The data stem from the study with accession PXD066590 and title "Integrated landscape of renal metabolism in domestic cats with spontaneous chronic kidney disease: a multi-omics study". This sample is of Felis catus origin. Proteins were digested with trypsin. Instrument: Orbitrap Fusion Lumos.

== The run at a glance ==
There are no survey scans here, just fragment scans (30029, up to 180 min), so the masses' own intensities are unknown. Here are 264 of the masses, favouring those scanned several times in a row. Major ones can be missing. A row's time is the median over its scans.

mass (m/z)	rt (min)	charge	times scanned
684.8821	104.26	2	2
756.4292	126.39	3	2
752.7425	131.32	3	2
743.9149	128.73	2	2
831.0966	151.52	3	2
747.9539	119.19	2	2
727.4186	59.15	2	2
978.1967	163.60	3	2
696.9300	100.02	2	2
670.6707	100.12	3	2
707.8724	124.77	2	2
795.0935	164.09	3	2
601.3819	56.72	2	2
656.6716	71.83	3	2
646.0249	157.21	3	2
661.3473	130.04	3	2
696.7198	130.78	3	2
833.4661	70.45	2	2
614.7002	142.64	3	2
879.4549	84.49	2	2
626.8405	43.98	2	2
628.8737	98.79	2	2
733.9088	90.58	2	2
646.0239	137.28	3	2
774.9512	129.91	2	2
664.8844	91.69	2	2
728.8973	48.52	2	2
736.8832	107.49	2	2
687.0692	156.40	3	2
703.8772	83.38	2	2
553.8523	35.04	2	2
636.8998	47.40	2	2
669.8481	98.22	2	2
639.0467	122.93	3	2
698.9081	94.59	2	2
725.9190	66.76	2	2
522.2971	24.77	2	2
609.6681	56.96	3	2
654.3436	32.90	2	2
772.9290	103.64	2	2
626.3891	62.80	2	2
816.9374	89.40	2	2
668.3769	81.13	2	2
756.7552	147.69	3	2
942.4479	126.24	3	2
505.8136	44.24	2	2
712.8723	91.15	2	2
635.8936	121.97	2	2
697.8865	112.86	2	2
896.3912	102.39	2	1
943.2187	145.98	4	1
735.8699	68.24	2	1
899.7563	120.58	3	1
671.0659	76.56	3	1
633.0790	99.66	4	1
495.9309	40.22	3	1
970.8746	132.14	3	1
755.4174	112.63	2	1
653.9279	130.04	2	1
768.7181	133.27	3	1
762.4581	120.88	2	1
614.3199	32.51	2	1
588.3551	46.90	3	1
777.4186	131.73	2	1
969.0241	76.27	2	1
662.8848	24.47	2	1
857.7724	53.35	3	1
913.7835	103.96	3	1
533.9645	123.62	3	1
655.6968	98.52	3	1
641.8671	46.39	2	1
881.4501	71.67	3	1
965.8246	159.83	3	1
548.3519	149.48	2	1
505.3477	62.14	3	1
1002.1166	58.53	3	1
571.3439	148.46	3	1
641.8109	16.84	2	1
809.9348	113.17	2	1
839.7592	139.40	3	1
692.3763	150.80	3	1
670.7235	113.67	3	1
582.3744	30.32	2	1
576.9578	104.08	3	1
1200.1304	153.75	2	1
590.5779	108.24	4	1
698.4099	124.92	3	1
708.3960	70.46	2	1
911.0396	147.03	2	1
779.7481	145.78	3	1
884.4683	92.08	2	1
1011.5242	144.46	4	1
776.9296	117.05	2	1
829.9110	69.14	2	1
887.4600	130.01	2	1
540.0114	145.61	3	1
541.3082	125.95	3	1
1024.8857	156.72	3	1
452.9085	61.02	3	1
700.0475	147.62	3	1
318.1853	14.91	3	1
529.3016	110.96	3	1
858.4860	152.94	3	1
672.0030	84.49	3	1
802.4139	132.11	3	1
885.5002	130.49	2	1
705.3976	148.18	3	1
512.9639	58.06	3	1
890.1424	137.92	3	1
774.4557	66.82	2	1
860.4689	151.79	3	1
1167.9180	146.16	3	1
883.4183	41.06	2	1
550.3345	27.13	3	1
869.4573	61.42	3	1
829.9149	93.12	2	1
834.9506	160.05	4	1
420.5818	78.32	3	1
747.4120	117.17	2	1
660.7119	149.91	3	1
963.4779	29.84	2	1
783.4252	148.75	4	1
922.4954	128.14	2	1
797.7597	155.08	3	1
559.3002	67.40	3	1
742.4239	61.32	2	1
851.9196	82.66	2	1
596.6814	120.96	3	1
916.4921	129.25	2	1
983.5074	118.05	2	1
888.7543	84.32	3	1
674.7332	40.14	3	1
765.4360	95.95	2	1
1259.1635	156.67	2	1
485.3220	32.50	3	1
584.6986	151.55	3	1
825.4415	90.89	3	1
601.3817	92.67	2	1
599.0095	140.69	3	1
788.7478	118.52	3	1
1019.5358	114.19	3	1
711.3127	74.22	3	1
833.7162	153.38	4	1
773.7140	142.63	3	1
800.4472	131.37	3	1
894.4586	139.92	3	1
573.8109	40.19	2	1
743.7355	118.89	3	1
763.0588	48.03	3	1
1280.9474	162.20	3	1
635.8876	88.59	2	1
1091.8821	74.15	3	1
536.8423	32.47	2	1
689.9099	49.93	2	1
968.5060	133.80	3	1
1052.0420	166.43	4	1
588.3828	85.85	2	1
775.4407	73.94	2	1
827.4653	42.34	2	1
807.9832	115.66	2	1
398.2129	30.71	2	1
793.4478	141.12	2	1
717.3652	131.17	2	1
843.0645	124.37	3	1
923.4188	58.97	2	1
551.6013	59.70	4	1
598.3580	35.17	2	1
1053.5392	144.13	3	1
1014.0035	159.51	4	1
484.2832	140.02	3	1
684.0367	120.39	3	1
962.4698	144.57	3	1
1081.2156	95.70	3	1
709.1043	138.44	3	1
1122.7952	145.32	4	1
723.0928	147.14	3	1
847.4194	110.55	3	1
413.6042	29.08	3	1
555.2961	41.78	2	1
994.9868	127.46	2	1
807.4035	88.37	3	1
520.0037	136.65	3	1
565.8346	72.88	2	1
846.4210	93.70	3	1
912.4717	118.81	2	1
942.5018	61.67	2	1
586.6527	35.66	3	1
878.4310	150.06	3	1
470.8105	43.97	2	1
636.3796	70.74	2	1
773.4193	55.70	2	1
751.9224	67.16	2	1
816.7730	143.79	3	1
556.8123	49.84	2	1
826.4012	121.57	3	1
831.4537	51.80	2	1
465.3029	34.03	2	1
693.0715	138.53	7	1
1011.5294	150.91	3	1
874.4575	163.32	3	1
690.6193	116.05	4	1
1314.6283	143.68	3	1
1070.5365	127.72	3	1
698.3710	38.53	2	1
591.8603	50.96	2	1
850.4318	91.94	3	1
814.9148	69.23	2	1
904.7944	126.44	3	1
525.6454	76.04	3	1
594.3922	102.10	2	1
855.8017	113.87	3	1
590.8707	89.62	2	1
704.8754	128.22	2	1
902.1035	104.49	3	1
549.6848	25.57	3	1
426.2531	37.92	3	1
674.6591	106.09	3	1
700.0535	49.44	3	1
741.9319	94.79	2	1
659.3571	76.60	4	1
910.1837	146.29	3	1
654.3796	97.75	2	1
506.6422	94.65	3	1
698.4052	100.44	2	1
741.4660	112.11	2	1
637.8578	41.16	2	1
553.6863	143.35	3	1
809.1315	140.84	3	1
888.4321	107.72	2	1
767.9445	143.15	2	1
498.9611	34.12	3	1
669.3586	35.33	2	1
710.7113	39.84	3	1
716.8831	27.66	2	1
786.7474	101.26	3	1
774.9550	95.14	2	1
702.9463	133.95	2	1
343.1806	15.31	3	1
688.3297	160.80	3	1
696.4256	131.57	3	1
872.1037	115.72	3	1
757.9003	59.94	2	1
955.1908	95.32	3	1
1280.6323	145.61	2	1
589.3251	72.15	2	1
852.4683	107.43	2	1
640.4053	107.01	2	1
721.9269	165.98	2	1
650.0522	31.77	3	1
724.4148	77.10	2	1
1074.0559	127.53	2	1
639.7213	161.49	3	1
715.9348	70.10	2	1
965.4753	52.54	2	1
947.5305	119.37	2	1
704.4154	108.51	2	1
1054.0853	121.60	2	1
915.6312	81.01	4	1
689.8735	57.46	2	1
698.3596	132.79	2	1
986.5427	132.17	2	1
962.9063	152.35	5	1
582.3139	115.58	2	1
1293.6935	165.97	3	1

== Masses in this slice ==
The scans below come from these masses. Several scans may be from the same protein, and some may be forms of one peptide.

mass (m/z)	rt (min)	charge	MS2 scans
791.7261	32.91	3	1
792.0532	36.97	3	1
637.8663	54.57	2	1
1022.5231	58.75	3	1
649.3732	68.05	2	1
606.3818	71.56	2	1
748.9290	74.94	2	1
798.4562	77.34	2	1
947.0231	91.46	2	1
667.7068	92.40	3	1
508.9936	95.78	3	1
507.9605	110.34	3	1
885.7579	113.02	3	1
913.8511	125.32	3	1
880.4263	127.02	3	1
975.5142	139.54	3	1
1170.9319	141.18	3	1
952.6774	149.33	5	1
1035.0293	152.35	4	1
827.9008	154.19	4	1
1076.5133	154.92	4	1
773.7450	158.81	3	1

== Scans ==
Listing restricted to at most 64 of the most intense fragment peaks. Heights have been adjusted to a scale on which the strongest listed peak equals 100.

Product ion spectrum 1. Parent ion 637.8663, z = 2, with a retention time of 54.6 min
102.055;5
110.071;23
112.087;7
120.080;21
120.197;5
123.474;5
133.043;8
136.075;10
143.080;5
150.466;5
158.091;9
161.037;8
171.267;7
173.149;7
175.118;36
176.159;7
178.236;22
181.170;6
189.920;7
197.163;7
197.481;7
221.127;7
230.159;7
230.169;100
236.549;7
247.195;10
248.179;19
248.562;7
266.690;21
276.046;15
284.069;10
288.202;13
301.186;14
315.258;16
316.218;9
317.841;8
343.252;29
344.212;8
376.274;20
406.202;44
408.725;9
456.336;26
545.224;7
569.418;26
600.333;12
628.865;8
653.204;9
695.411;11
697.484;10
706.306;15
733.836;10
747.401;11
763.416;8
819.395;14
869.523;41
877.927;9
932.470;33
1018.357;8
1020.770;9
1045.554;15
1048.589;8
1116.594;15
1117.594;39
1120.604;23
Fragment assignments:
175.12: y1
406.20: y4
706.31: y7
819.40: y8
932.47: y9
343.25: b1
456.34: b2
569.42: b3
869.52: b6
158.09: y1-NH3
315.26: a1
112.09: Imm-R-NH3
230.17: cleaved tag
Sequence: [+229.1629]-LLIQGDSSGR
Probability: 99%
Source protein: WDR72-like alpha-solenoid domain-containing protein (WDR7, A0ABI7YG61)

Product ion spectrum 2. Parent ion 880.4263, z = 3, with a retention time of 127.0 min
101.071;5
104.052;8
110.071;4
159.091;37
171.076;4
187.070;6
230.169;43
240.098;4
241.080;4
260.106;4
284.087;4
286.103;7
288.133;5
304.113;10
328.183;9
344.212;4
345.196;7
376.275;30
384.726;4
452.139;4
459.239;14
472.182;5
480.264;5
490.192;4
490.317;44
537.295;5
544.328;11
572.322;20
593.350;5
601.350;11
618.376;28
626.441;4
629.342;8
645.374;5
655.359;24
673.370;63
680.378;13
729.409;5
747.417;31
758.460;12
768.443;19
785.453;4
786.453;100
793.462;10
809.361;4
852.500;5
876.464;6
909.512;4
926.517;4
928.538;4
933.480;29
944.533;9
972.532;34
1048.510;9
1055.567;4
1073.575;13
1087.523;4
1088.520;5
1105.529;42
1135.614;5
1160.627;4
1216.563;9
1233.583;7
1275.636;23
Fragment assignments:
376.28: y1
490.32: y2
618.38: y3
747.42: y4
876.46: y5
933.48: y6
1048.51: y7
1105.53: y8
1233.58: y9
345.20: b1
459.24: b2
572.32: b3
673.37: b4
786.45: b5
972.53: b6
1073.58: b7
1275.64: b9
601.35: y3-NH3
729.41: y4-H2O
1087.52: y8-H2O
1216.56: y9-NH3
655.36: b4-H2O
768.44: b5-H2O
1055.57: b7-H2O
544.33: a3
645.37: a4
758.46: a5
944.53: a6
187.07: GE internal
260.11: MQ internal
286.10: TSD-H2O internal
288.13: WT internal
304.11: TSD internal
490.19: WTSD internal
101.07: Imm-Q
104.05: Imm-M
159.09: Imm-W
230.17: cleaved tag
1088.52: y8-H2O+i
Sequence: [+229.1629]-DNLTLWTSDMQGDGEEQNK[+229.1629]
Probability: 99%
Source protein: 14-3-3 domain-containing protein (YWHAE, A0ABI8AMS9)

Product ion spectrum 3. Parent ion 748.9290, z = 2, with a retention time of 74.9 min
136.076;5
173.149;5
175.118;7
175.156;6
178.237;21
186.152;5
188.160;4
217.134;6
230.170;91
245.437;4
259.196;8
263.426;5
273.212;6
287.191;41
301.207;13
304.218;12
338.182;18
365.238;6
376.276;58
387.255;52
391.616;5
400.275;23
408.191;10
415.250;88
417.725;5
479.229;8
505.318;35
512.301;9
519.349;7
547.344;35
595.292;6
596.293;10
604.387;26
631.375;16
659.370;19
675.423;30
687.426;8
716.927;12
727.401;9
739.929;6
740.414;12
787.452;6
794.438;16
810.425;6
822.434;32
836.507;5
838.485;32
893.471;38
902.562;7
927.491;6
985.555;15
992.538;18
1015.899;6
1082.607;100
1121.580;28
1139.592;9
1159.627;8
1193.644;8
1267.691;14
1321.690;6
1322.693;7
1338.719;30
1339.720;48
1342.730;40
Fragment assignments:
376.28: y1
505.32: y2
604.39: y3
675.42: y4
838.49: y5
985.56: y6
1082.61: y7
287.19: b1
415.25: b2
512.30: b3
659.37: b4
822.43: b5
893.47: b6
992.54: b7
1121.58: b8
1193.64: y8-NH3
259.20: a1
387.26: a2
631.38: a4
794.44: a5
739.93: p-H2O²⁺
740.41: p-NH3²⁺
408.19: PFY internal
479.23: PFYA internal
136.08: Imm-Y
230.17: cleaved tag
Sequence: [+229.1629]-GQPFYAVEK[+229.1629]
Probability: 99%
Source protein: LIM zinc-binding domain-containing protein (LPP, A0ABI8AAJ6)

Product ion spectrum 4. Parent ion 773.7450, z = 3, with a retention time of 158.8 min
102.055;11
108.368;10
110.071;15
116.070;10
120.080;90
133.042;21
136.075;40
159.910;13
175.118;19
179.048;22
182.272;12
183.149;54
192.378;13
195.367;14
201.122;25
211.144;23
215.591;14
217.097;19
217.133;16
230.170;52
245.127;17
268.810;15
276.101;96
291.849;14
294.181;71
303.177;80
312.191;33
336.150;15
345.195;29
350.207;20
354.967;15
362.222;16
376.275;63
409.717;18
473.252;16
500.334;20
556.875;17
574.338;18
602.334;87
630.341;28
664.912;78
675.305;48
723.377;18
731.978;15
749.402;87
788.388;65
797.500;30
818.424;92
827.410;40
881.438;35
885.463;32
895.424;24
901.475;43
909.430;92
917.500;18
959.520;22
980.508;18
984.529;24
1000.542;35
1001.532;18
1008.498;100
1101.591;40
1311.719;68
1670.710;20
Fragment assignments:
175.12: y1
303.18: y2
675.31: y5
788.39: y6
901.48: y7
1000.54: y8
1101.59: y9
1311.72: y11
345.20: b1
602.33: b4
749.40: b5
909.43: b6
1008.50: b7
574.34: a4
881.44: a6
980.51: a7
294.18: PLT-H2O internal
312.19: PLT internal
102.06: Imm-E
120.08: Imm-F
133.04: Imm-C(cam)
230.17: cleaved tag
Sequence: [+229.1629]-DSGLFC[+57.0215]VPLTVLLEQDQR
Probability: 99%
Source protein: Rho GTPase activating protein 18 (ARHGAP18, A0ABI7X1V1)

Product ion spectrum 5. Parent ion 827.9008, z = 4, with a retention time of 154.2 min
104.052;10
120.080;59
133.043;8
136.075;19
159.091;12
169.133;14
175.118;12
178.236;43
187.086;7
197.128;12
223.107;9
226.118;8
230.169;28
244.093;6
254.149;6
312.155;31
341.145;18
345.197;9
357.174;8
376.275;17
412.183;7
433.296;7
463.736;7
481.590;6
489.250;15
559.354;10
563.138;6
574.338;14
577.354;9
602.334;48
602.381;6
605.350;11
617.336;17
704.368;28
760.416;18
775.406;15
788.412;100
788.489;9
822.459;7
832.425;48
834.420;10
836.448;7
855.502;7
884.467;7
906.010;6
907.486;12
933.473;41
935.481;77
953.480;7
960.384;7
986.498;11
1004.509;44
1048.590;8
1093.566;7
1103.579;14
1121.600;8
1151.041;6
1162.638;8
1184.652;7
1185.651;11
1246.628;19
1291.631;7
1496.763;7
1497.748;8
Fragment assignments:
175.12: y1
617.34: y6
704.37: y7
775.41: y8
832.43: y9
933.47: y10
1004.51: y11
1103.58: y12
1291.63: y14
345.20: b1
489.25: b3
602.33: b4
788.41: b5
935.48: b6
1246.63: b9
986.50: y11-H2O
574.34: a4
760.42: a5
907.49: a6
169.13: PV-CO internal
197.13: PV internal
226.12: PGA internal
244.09: GAD internal
312.16: PVD internal
341.15: DPGA internal
412.18: PGADA internal
104.05: Imm-M
120.08: Imm-F
133.04: Imm-C(cam)
159.09: Imm-W
230.17: cleaved tag
Sequence: [+229.1629]-DSGLWFPVDPGADASLC[+57.0215]GMVATGASGTNAVR
Probability: 99%
Source protein: D-lactate dehydrogenase (cytochrome) (LDHD, A0ABI7W2A6)

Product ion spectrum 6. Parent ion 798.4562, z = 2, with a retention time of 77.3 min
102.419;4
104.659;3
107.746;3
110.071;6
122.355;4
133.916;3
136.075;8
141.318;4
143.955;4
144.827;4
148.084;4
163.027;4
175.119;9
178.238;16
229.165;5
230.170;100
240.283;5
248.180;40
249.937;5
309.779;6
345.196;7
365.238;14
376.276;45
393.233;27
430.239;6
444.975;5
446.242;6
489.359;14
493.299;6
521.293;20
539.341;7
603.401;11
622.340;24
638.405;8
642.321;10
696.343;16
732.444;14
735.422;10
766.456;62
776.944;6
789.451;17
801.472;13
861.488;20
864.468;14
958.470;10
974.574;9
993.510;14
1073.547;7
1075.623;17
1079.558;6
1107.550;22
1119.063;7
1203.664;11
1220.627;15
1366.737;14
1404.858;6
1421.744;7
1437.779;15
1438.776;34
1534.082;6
Fragment assignments:
376.28: y1
489.36: y2
603.40: y3
732.44: y4
861.49: y5
974.57: y6
1075.62: y7
1203.66: y8
393.23: b1
521.29: b2
622.34: b3
735.42: b4
864.47: b5
993.51: b6
1107.55: b7
1220.63: b8
365.24: a1
493.30: a2
1079.56: a7
789.45: p-H2O²⁺
136.08: Imm-Y
230.17: cleaved tag
Sequence: [+229.1629]-YQTIEENIK[+229.1629]
Probability: 99%
Source protein: Integral membrane protein 2 (ITM2B, A0ABI7ZB15)

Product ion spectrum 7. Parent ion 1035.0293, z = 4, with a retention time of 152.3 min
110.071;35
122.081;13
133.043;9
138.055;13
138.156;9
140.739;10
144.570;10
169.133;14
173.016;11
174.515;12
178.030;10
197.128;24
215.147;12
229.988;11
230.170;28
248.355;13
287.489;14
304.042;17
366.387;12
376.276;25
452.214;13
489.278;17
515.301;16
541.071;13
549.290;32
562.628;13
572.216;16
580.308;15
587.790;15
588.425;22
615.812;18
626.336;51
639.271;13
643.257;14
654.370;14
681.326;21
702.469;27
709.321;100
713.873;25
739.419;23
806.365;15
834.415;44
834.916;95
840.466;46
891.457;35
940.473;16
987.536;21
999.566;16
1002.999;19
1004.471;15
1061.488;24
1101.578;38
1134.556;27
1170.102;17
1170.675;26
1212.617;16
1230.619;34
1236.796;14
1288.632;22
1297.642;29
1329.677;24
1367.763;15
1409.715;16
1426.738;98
Fragment assignments:
489.28: y5
626.34: y6
739.42: y7
840.47: y8
987.54: y9
1101.58: y10
1230.62: y11
615.81: y11²⁺
1329.68: y12
1426.74: y13
713.87: y13²⁺
549.29: b3
709.32: b4
806.37: b5
1004.47: b7
1061.49: b8
1134.56: b19²⁺
1212.62: y11-H2O
1409.72: y13-NH3
1297.64: b23-H2O²⁺
681.33: a4
169.13: VP-CO internal
197.13: VP internal
110.07: Imm-H
133.04: Imm-C(cam)
230.17: cleaved tag
Sequence: [+229.1629]-SMTC[+57.0215]PPTGLTEDILTHIGNVASSVPVENFTIHGGLSR
Probability: 90%
Source protein: 2-oxoglutarate dehydrogenase complex component E1 (OGDH, A0ABI7XT75)

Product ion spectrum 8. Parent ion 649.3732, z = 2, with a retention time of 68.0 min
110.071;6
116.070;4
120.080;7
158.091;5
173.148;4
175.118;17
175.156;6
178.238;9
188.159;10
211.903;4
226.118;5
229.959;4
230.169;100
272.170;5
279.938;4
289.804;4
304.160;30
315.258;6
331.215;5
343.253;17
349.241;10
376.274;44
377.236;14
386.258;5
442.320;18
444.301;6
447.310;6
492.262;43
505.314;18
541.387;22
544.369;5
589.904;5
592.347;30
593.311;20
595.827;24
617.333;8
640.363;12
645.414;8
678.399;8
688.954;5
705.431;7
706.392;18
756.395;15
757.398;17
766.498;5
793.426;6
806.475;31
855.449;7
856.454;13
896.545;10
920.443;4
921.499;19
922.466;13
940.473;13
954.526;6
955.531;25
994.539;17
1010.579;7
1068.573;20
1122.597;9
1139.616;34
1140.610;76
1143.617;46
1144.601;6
Fragment assignments:
376.27: y1
505.31: y2
592.35: y3
705.43: y4
806.48: y5
921.50: y6
377.24: b1
492.26: b2
593.31: b3
706.39: b4
793.43: b5
922.47: b6
349.24: a1
678.40: a4
640.36: p-H2O²⁺
120.08: Imm-F
230.17: cleaved tag
Sequence: [+229.1629]-FDTISEK[+229.1629]
Probability: 99%
Source protein: Serpin family C member 1 (SERPINC1, A0ABI7WBH0)

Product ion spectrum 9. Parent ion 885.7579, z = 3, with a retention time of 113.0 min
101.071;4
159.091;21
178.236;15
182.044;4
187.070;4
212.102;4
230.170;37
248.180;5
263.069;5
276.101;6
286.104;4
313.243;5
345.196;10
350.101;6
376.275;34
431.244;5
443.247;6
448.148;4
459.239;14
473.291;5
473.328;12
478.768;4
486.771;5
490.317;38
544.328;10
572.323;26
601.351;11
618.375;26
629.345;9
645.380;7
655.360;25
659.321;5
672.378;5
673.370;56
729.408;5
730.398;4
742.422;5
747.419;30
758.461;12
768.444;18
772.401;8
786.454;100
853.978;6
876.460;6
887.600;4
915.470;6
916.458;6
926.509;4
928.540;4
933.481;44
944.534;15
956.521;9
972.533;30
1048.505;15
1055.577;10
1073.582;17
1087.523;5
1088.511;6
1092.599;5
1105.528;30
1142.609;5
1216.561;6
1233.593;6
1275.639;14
Compared with scan 2, this peptide measures about 15.99 Da heavier. The peaks in common include that scan's y2, y3, y4, y5, y6, y7, y8 and y9.
Fragment assignments:
376.28: y1
490.32: y2
618.38: y3
747.42: y4
876.46: y5
933.48: y6
1048.51: y7
1105.53: y8
1233.59: y9
345.20: b1
459.24: b2
572.32: b3
673.37: b4
786.45: b5
972.53: b6
1073.58: b7
1275.64: b9
473.29: y2-NH3
601.35: y3-NH3
729.41: y4-H2O
730.40: y4-NH3
915.47: y6-H2O
916.46: y6-NH3
1087.52: y8-H2O
1088.51: y8-NH3
1216.56: y9-NH3
655.36: b4-H2O
768.44: b5-H2O
1055.58: b7-H2O
1142.61: b8-H2O
431.24: a2
544.33: a3
645.38: a4
758.46: a5
944.53: a6
187.07: GE internal
263.07: DM[+15.9949] internal
276.10: M[+15.9949]Q internal
350.10: SDM[+15.9949] internal
448.15: DM[+15.9949]QG internal
101.07: Imm-Q
159.09: Imm-W
230.17: cleaved tag
Sequence: [+229.1629]-DNLTLWTSDM[+15.9949]QGDGEEQNK[+229.1629]
Probability: 99%
Source protein: 14-3-3 domain-containing protein (YWHAE, A0ABI8AMS9)
Probable second peptide in the scan: [+229.1629]-DAGEGLLAVQITDQEGK[+229.1629]PK[+229.1629] (3+), giving y2 473.33, b5 659.32, b6 772.40, y4 887.60, b8 956.52

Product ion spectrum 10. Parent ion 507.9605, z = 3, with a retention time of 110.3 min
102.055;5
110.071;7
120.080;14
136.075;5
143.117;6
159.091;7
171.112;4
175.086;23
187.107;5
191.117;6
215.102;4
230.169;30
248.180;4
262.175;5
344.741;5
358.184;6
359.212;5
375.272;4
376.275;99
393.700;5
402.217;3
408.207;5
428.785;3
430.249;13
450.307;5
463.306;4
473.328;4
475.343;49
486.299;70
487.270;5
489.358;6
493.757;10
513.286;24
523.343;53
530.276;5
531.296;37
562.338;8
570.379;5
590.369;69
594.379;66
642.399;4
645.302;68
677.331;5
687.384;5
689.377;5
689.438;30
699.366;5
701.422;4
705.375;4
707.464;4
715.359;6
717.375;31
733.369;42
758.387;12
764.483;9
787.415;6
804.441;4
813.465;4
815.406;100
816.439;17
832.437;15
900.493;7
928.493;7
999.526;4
Fragment assignments:
376.28: y1
523.34: y2
262.18: y2²⁺
594.38: y3
707.46: y4
764.48: y5
402.22: b2
530.28: b3
645.30: b4
758.39: b5
815.41: b6
928.49: b7
999.53: b8
787.42: a6
900.49: a7
143.12: LG-CO internal
171.11: LG internal
120.08: Imm-F
230.17: cleaved tag
Sequence: [+229.1629]-N[+0.9840]GQDLGIAFK[+229.1629]
Probability: 98%
Source protein: Uncharacterized protein (HNRNPU, A0ABI7WM29)

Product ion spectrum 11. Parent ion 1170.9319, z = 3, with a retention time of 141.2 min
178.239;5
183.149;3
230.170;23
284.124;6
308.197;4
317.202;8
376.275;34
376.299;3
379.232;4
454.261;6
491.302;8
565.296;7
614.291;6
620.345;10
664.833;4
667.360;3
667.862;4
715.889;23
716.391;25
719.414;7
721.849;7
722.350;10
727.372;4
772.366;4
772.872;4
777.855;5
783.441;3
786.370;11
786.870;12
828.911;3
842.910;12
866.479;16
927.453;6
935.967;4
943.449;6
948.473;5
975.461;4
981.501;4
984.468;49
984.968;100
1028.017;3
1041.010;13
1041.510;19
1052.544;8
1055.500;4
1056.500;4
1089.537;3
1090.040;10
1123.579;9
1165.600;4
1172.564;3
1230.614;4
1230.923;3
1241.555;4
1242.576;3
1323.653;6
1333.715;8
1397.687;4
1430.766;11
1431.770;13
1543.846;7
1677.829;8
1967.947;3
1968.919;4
Fragment assignments:
376.28: y1
491.30: y2
620.35: y3
719.41: y4
866.48: y5
981.50: y6
1052.54: y7
1123.58: y8
1333.72: y10
667.36: y10²⁺
1430.77: y11
715.89: y11²⁺
1543.85: y12
317.20: b1
454.26: b2
614.29: b3
727.37: b4
943.45: b6
721.85: b10²⁺
786.37: b11²⁺
842.91: b12²⁺
1967.95: b15
984.47: b15²⁺
1041.01: b16²⁺
1089.54: b17²⁺
777.86: b11-NH3²⁺
975.46: b15-H2O²⁺
284.12: PAD internal
308.20: LPP internal
379.23: PPLA internal
565.30: PPLAAD internal
230.17: cleaved tag
667.86: y10²⁺+i
716.39: y11²⁺+i
722.35: b10²⁺+i
786.87: b11²⁺+i
984.97: b15²⁺+i
1041.51: b16²⁺+i
1431.77: y11+i
Sequence: [+229.1629]-SHC[+57.0215]ISEVERDELPADLPPLAADFVEDK[+229.1629]
Probability: 75%

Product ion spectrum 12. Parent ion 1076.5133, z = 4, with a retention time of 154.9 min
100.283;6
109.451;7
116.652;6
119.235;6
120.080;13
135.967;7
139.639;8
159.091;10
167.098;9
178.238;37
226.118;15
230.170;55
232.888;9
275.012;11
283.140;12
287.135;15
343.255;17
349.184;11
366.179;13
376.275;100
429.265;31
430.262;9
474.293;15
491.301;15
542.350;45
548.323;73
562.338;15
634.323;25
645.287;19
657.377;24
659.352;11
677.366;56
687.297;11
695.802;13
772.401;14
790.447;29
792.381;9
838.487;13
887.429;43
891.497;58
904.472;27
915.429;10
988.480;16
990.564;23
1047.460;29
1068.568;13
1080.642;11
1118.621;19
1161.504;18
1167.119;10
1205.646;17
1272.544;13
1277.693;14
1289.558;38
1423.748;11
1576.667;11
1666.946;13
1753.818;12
Fragment assignments:
376.28: y1
491.30: y2
548.32: y3
677.37: y4
790.45: y5
891.50: y6
990.56: y7
1118.62: y8
1205.65: y9
1423.75: y11
429.27: b2
542.35: b3
657.38: b4
772.40: b5
887.43: b6
1047.46: b7
1161.50: b8
1289.56: b9
659.35: y4-H2O
1272.54: b9-NH3
226.12: PQ internal
283.14: PQG internal
287.14: QTG internal
120.08: Imm-F
159.09: Imm-W
230.17: cleaved tag
Sequence: [+229.1629]-QAIDDDC[+57.0215]NQTGQMTAGFLDWPQGTFASQVTLEGDK[+229.1629]
Probability: 99%
Source protein: Electron transfer flavoprotein subunit beta (Etfb, M3VZA6)

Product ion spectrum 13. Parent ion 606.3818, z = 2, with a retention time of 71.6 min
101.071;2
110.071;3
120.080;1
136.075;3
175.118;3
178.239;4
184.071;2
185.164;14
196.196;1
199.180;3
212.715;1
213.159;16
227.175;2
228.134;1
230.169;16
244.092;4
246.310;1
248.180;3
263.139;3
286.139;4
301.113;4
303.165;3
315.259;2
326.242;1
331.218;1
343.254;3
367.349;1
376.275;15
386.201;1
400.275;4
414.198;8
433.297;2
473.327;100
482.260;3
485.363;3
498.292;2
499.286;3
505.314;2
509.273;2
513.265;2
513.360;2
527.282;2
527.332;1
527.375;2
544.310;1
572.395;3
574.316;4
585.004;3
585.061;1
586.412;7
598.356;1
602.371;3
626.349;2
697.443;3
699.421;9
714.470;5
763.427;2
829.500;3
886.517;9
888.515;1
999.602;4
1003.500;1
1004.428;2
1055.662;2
Fragment assignments:
376.28: y1
473.33: y2
586.41: y3
714.47: y4
829.50: y5
886.52: y6
999.60: y7
213.16: b2
326.24: b3
498.29: b5
626.35: b6
697.44: y4-NH3
185.16: a2
598.36: a6
199.18: LL-CO internal
227.18: LL internal
244.09: DQ internal
286.14: LGD internal
301.11: GDQ internal
414.20: LGDQ internal
101.07: Imm-Q
230.17: cleaved tag
Sequence: VLLGDQIPK[+229.1629]
Probability: 99%
Source protein: Proteasome subunit beta (PSMB6, A0ABI7ZXE7)

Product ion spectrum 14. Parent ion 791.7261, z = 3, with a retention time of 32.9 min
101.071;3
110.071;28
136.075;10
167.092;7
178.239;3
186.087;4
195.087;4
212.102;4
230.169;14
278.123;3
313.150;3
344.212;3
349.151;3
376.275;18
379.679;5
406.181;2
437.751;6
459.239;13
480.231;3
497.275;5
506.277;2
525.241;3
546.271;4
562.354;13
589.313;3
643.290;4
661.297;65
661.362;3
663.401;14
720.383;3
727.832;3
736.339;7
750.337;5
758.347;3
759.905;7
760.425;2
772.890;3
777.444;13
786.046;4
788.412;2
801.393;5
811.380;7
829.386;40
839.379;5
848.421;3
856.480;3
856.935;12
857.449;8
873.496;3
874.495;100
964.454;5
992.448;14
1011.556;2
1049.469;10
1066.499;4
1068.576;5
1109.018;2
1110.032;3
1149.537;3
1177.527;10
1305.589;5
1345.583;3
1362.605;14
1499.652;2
Fragment assignments:
376.28: y1
562.35: y2
663.40: y3
777.44: y4
874.50: y5
437.75: y5²⁺
1011.56: y6
506.28: y6²⁺
1068.58: y7
772.89: y11²⁺
856.94: y13²⁺
344.21: b1
459.24: b2
546.27: b3
661.30: b4
758.35: b5
829.39: b6
992.45: b7
1049.47: b8
1177.53: b9
1305.59: b10
1362.61: b11
750.34: b12²⁺
856.48: y5-H2O
497.28: y6-H2O²⁺
848.42: y13-NH3²⁺
643.29: b4-H2O
811.38: b6-H2O
1345.58: b11-NH3
801.39: a6
964.45: a7
1149.54: a9
786.05: p-NH3³⁺
167.09: GH-CO internal
186.09: GQ internal
195.09: GH internal
212.10: PN internal
313.15: PNT internal
349.15: YGQ internal
406.18: GHPN internal
101.07: Imm-Q
110.07: Imm-H
136.08: Imm-Y
230.17: cleaved tag
Sequence: [+229.1629]-NDSDPAYGQQGHPNTWK[+229.1629]
Probability: 99%
Source protein: LIM zinc-binding domain-containing protein (LPP, A0ABI8AAJ6)

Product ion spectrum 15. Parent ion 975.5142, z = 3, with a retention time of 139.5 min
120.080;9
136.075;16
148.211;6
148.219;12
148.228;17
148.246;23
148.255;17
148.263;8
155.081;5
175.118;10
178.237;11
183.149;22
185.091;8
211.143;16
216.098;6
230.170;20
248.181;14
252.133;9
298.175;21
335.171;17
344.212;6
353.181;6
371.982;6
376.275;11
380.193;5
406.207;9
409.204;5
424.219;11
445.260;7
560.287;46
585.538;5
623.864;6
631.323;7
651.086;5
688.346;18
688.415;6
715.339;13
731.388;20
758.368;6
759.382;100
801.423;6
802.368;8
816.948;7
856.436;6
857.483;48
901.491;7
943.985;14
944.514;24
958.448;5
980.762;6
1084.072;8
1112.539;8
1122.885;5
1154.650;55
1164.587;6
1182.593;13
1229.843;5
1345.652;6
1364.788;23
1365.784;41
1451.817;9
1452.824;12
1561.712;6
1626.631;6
Fragment assignments:
175.12: y1
857.48: y9
944.51: y10
1154.65: y12
1364.79: y14
1451.82: y15
344.21: b1
445.26: b2
560.29: b3
631.32: b4
688.35: b5
759.38: b6
856.44: b7
1182.59: b11
1345.65: b12
1164.59: b11-H2O
731.39: a6
155.08: PG internal
183.15: PL-CO internal
185.09: SP internal
211.14: PL internal
216.10: QS internal
252.13: PPG internal
298.18: SPL internal
353.18: PPGT internal
424.22: PPGTA internal
136.08: Imm-Y
230.17: cleaved tag
1452.82: y15+i
Sequence: [+229.1629]-NTN[+0.9840]AGAPPGTAYQSPLPLSPGSLSAVAR
Probability: 98%
Source protein: 2-oxoglutarate dehydrogenase complex component E1 (OGDH, A0ABI7XT75)

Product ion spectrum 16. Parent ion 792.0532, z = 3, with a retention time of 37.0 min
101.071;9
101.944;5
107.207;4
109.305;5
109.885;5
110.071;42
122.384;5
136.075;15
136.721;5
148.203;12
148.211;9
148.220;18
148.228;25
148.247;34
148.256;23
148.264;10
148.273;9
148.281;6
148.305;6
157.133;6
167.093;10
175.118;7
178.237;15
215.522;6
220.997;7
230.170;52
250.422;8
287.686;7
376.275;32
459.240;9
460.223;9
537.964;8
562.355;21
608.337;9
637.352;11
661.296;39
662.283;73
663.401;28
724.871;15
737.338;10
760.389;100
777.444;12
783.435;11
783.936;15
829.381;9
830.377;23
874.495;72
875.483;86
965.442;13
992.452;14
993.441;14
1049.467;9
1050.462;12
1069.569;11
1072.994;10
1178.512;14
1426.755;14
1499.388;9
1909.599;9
Compared with scan 14, the neutral mass is about 0.98 Da heavier. The peaks in common include scan 14's y1, y2, y3, y4 and y5. Shifted by that mass: that scan's b2 to 460.22, b4 to 662.28, b6 to 830.38, b7 to 993.44, b8 to 1050.46.
Fragment assignments:
376.28: y1
562.36: y2
663.40: y3
777.44: y4
874.50: y5
460.22: b2
662.28: b4
830.38: b6
993.44: b7
1050.46: b8
1178.51: b9
965.44: a7
101.07: Imm-Q
110.07: Imm-H
136.08: Imm-Y
230.17: cleaved tag
Sequence: [+229.1629]-N[+0.9840]DSDPAYGQQGHPNTWK[+229.1629]
Probability: 80%
Not ruled out: [+229.1629]-NDSDPAYGQ[+0.9840]QGHPNTWK[+229.1629] 5%
The fragments leave the site open.
Source protein: LIM zinc-binding domain-containing protein (LPP, A0ABI8AAJ6)

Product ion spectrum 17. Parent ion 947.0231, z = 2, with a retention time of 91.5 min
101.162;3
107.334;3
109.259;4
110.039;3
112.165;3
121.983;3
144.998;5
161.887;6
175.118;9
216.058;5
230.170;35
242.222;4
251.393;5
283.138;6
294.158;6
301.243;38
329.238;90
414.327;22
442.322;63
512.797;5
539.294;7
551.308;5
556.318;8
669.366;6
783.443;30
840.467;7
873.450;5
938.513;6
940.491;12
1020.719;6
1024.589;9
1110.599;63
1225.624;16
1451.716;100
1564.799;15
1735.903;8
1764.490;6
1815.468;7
Fragment assignments:
175.12: y1
556.32: y5
940.49: y9
1110.60: y11
1225.62: y12
1451.72: y14
1564.80: y15
329.24: b1
442.32: b2
783.44: b5
840.47: b6
1024.59: b8
539.29: y5-NH3
301.24: a1
414.33: a2
938.51: p-NH3²⁺
283.14: NPA internal
230.17: cleaved tag
Sequence: [+229.1629]-VIPEDGLAAQNPANVR
Probability: 99%
Source protein: 2-oxoglutarate dehydrogenase complex component E1 (OGDH, A0ABI7XT75)

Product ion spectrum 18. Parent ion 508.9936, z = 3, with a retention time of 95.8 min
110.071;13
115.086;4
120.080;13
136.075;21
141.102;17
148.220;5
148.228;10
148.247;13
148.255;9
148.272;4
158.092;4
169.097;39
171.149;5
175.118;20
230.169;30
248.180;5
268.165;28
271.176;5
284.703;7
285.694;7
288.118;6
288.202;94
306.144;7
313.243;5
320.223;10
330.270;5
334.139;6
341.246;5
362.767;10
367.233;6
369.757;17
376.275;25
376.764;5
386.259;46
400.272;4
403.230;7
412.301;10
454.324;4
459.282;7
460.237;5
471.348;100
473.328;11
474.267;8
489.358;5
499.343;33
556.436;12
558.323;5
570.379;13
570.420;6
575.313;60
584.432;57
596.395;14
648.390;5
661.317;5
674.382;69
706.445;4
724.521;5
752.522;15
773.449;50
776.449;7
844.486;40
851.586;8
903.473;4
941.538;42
Fragment assignments:
175.12: y1
288.20: y2
403.23: y3
474.27: y4
575.31: y5
674.38: y6
773.45: y7
844.49: y8
941.54: y9
706.45: y11²⁺
471.35: b2
584.43: b3
341.25: b4²⁺
752.52: b5
376.76: b5²⁺
851.59: b6
158.09: y1-NH3
271.18: y2-NH3
454.32: b2-NH3
556.44: a3
724.52: a5
141.10: PA-CO internal
169.10: PA internal
268.17: PAV internal
288.12: TAD internal
367.23: PAVV internal
230.17: cleaved tag
Sequence: LK[+229.1629]LPAVVTADLR
Probability: 99%
Source protein: Electron transfer flavoprotein subunit beta (Etfb, M3VZA6)

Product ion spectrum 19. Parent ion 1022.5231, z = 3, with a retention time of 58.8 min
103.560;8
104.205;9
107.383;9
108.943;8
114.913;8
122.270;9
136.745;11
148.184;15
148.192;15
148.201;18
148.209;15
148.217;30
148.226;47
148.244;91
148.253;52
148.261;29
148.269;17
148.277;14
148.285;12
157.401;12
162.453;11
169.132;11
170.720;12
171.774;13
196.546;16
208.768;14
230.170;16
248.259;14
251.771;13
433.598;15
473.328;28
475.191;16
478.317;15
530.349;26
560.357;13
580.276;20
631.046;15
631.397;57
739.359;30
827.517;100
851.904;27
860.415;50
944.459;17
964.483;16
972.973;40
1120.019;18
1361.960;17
Fragment assignments:
473.33: y2
530.35: y3
631.40: y4
827.52: y6
739.36: b12²⁺
860.42: b14²⁺
944.46: b16²⁺
972.97: b17²⁺
1120.02: b19²⁺
851.90: b14-NH3²⁺
230.17: cleaved tag
Sequence: [+229.1629]-REQGYTPSGTGNQNPAGMYPVTGPK[+229.1629]
Probability: 90%
Source protein: LIM zinc-binding domain-containing protein (LPP, A0ABI8AAJ6)

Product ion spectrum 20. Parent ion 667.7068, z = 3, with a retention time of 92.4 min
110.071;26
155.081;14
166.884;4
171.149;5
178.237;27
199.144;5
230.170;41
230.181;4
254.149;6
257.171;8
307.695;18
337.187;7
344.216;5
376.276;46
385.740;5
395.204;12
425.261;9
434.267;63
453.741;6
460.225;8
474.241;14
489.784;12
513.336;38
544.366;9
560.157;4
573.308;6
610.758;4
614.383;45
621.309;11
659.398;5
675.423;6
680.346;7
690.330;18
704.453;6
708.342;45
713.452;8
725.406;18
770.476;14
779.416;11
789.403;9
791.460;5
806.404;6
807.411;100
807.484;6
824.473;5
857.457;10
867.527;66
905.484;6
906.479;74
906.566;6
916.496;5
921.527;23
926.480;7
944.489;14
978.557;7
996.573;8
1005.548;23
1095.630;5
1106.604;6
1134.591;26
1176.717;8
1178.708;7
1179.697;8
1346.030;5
Fragment assignments:
376.28: y1
513.34: y2
257.17: y2²⁺
614.38: y3
307.70: y3²⁺
713.45: y4
770.48: y5
385.74: y5²⁺
867.53: y6
434.27: y6²⁺
996.57: y7
1095.63: y8
474.24: b2
621.31: b3
708.34: b4
807.41: b5
906.48: b6
1005.55: b7
1134.59: b8
425.26: y6-H2O²⁺
978.56: y7-H2O
489.78: y7-H2O²⁺
690.33: b4-H2O
789.40: b5-H2O
680.35: a4
779.42: a5
155.08: PG internal
171.15: VV-CO internal
199.14: VV internal
254.15: PGV internal
395.20: GVTH internal
110.07: Imm-H
230.17: cleaved tag
Sequence: [+229.1629]-EDFSVVVEPGVTHK[+229.1629]
Probability: 99%
Source protein: D-lactate dehydrogenase (cytochrome) (LDHD, A0ABI7W2A6)
Probable second peptide in the scan: [+229.1629]-DDILNGSHPVSFDK[+229.1629] (3+), giving b2 460.23, b3 573.31, y4 725.41, y5 824.47, b6 857.46, y6 921.53, b7 944.49

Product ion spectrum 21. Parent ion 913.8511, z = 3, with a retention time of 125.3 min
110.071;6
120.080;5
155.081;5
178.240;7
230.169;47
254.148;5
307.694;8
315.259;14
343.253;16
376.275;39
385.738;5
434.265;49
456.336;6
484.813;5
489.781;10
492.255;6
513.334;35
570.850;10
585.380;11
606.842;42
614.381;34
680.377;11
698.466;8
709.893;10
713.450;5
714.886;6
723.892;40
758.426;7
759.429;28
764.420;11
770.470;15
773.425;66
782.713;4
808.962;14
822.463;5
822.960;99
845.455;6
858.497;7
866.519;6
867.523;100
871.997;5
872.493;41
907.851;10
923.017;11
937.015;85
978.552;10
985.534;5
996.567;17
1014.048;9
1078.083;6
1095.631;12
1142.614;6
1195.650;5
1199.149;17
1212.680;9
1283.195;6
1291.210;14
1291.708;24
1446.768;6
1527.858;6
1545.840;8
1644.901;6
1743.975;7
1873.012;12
Relative to scan 20, the neutral mass is about 738.43 Da heavier. The peaks in common include scan 20's y3²⁺, y4, y5, y5²⁺, y6, y6²⁺, y7 and y8. Moved by the same mass: that scan's b2 to 1212.68 (b8 here), b4 to 1446.77 (b10 here), b5 to 1545.84 (b11 here), b6 to 1644.90 (b12 here), b7 to 1743.98 (b13 here).
Fragment assignments:
376.28: y1
513.33: y2
614.38: y3
307.69: y3²⁺
713.45: y4
770.47: y5
385.74: y5²⁺
867.52: y6
434.27: y6²⁺
996.57: y7
1095.63: y8
1527.86: y12
1078.08: y17²⁺
1142.61: y18²⁺
1199.15: y19²⁺
343.25: b1
456.34: b2
585.38: b3
698.47: b4
484.81: b6²⁺
1212.68: b8
606.84: b8²⁺
680.38: b9²⁺
1446.77: b10
723.89: b10²⁺
1545.84: b11
773.43: b11²⁺
1644.90: b12
822.96: b12²⁺
1743.98: b13
872.49: b13²⁺
1873.01: b14
937.02: b14²⁺
985.53: b15²⁺
1014.05: b16²⁺
978.55: y7-H2O
489.78: y7-H2O²⁺
1195.65: b8-NH3
714.89: b10-H2O²⁺
764.42: b11-H2O²⁺
315.26: a1
907.85: p-H2O³⁺
155.08: PG internal
254.15: PGV internal
492.26: PGVTH internal
110.07: Imm-H
120.08: Imm-F
230.17: cleaved tag
Sequence: [+229.1629]-ILELNREDFSVVVEPGVTHK[+229.1629]
Probability: 99%
Source protein: D-lactate dehydrogenase (cytochrome) (LDHD, A0ABI7W2A6)

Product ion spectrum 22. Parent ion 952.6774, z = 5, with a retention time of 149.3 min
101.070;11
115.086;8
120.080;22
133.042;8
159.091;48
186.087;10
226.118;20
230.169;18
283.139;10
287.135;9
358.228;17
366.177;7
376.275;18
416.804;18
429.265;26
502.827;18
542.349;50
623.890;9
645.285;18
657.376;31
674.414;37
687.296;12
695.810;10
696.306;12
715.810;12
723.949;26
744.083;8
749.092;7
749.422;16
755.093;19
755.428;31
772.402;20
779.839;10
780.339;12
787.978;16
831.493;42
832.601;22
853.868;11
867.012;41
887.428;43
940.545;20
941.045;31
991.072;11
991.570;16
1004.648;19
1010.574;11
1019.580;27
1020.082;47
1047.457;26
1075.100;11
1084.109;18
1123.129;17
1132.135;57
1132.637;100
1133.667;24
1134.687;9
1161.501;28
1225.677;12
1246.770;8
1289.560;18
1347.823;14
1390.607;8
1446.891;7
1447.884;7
Against scan 12, the neutral mass is about 456.33 Da heavier. Recurring here: scan 12's b3, b4, b5, b6, b7, b8, b9 and y1. Moved by the same mass: scan 12's y3 to 1004.65 (y5 here), y5 to 1246.77 (y7 here), y6 to 1347.82 (y8 here), y7 to 1446.89 (y9 here).
Fragment assignments:
376.28: y1
832.60: y3
416.80: y3²⁺
1004.65: y5
502.83: y5²⁺
1246.77: y7
623.89: y7²⁺
1347.82: y8
674.41: y8²⁺
1446.89: y9
723.95: y9²⁺
787.98: y10²⁺
831.49: y11²⁺
867.01: y12²⁺
940.55: y13²⁺
991.07: y14²⁺
1019.58: y15²⁺
1132.14: y17²⁺
755.09: y17³⁺
358.23: b1
429.27: b2
542.35: b3
657.38: b4
772.40: b5
887.43: b6
1047.46: b7
1161.50: b8
1289.56: b9
1390.61: b10
1010.57: y15-H2O²⁺
1075.10: y16-NH3²⁺
1123.13: y17-H2O²⁺
186.09: GQ internal
226.12: PQ internal
283.14: PQG internal
287.14: QTG internal
101.07: Imm-Q
120.08: Imm-F
133.04: Imm-C(cam)
159.09: Imm-W
230.17: cleaved tag
755.43: y17³⁺+i
941.05: y13²⁺+i
991.57: y14²⁺+i
1020.08: y15²⁺+i
1132.64: y17²⁺+i
1447.88: y9+i
Sequence: [+229.1629]-QAIDDDC[+57.0215]NQTGQMTAGFLDWPQGTFASQVTLEGDK[+229.1629]VK[+229.1629]
Probability: 99%
Source protein: Electron transfer flavoprotein subunit beta (Etfb, M3VZA6)

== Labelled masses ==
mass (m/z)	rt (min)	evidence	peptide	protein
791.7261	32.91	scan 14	[+229.1629]-NDSDPAYGQQGHPNTWK[+229.1629]	LPP
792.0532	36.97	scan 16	[+229.1629]-N[+0.9840]DSDPAYGQQGHPNTWK[+229.1629] (site uncertain)	LPP
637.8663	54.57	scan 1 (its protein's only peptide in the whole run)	[+229.1629]-LLIQGDSSGR	WDR7 (rests on one peptide)
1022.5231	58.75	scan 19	[+229.1629]-REQGYTPSGTGNQNPAGMYPVTGPK[+229.1629]	LPP
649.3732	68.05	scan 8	[+229.1629]-FDTISEK[+229.1629]	SERPINC1
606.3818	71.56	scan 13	VLLGDQIPK[+229.1629]	PSMB6
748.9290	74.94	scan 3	[+229.1629]-GQPFYAVEK[+229.1629]	LPP
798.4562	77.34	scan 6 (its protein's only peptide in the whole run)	[+229.1629]-YQTIEENIK[+229.1629]	ITM2B (rests on one peptide)
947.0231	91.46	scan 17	[+229.1629]-VIPEDGLAAQNPANVR	OGDH
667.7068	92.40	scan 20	[+229.1629]-EDFSVVVEPGVTHK[+229.1629]	LDHD
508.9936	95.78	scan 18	LK[+229.1629]LPAVVTADLR	Etfb
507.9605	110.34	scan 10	[+229.1629]-N[+0.9840]GQDLGIAFK[+229.1629]	HNRNPU
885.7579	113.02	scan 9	[+229.1629]-DNLTLWTSDM[+15.9949]QGDGEEQNK[+229.1629]	YWHAE
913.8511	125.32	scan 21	[+229.1629]-ILELNREDFSVVVEPGVTHK[+229.1629]	LDHD
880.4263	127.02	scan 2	[+229.1629]-DNLTLWTSDMQGDGEEQNK[+229.1629]	YWHAE
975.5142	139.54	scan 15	[+229.1629]-NTN[+0.9840]AGAPPGTAYQSPLPLSPGSLSAVAR	OGDH
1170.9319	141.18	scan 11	[+229.1629]-SHC[+57.0215]ISEVERDELPADLPPLAADFVEDK[+229.1629] (uncertain)	-
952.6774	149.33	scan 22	[+229.1629]-QAIDDDC[+57.0215]NQTGQMTAGFLDWPQGTFASQVTLEGDK[+229.1629]VK[+229.1629]	Etfb
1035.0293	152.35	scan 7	[+229.1629]-SMTC[+57.0215]PPTGLTEDILTHIGNVASSVPVENFTIHGGLSR	OGDH
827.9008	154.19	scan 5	[+229.1629]-DSGLWFPVDPGADASLC[+57.0215]GMVATGASGTNAVR	LDHD
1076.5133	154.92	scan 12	[+229.1629]-QAIDDDC[+57.0215]NQTGQMTAGFLDWPQGTFASQVTLEGDK[+229.1629]	Etfb
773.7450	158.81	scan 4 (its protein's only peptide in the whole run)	[+229.1629]-DSGLFC[+57.0215]VPLTVLLEQDQR	ARHGAP18 (rests on one peptide)

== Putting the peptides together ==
- Scans 3, 14, 16 and 19: 3 peptides of LIM zinc-binding domain-containing protein (LPP, A0ABI8AAJ6). These scans cover residues 336-377 and 478-486 of its 637 residues.
- Scans 5, 20 and 21: 3 peptides of D-lactate dehydrogenase (cytochrome) (LDHD, A0ABI7W2A6). These scans cover residues 123-142 and 150-180 of its 508 residues.
- Scans 7, 15 and 17: 3 peptides of 2-oxoglutarate dehydrogenase complex component E1 (OGDH, A0ABI7XT75). These scans cover residues 93-120, 612-648 and 895-910 of its 1034 residues.
- Scans 12, 18 and 22: 3 peptides of Electron transfer flavoprotein subunit beta (Etfb, M3VZA6). These scans cover residues 125-161 and 175-186 of its 255 residues.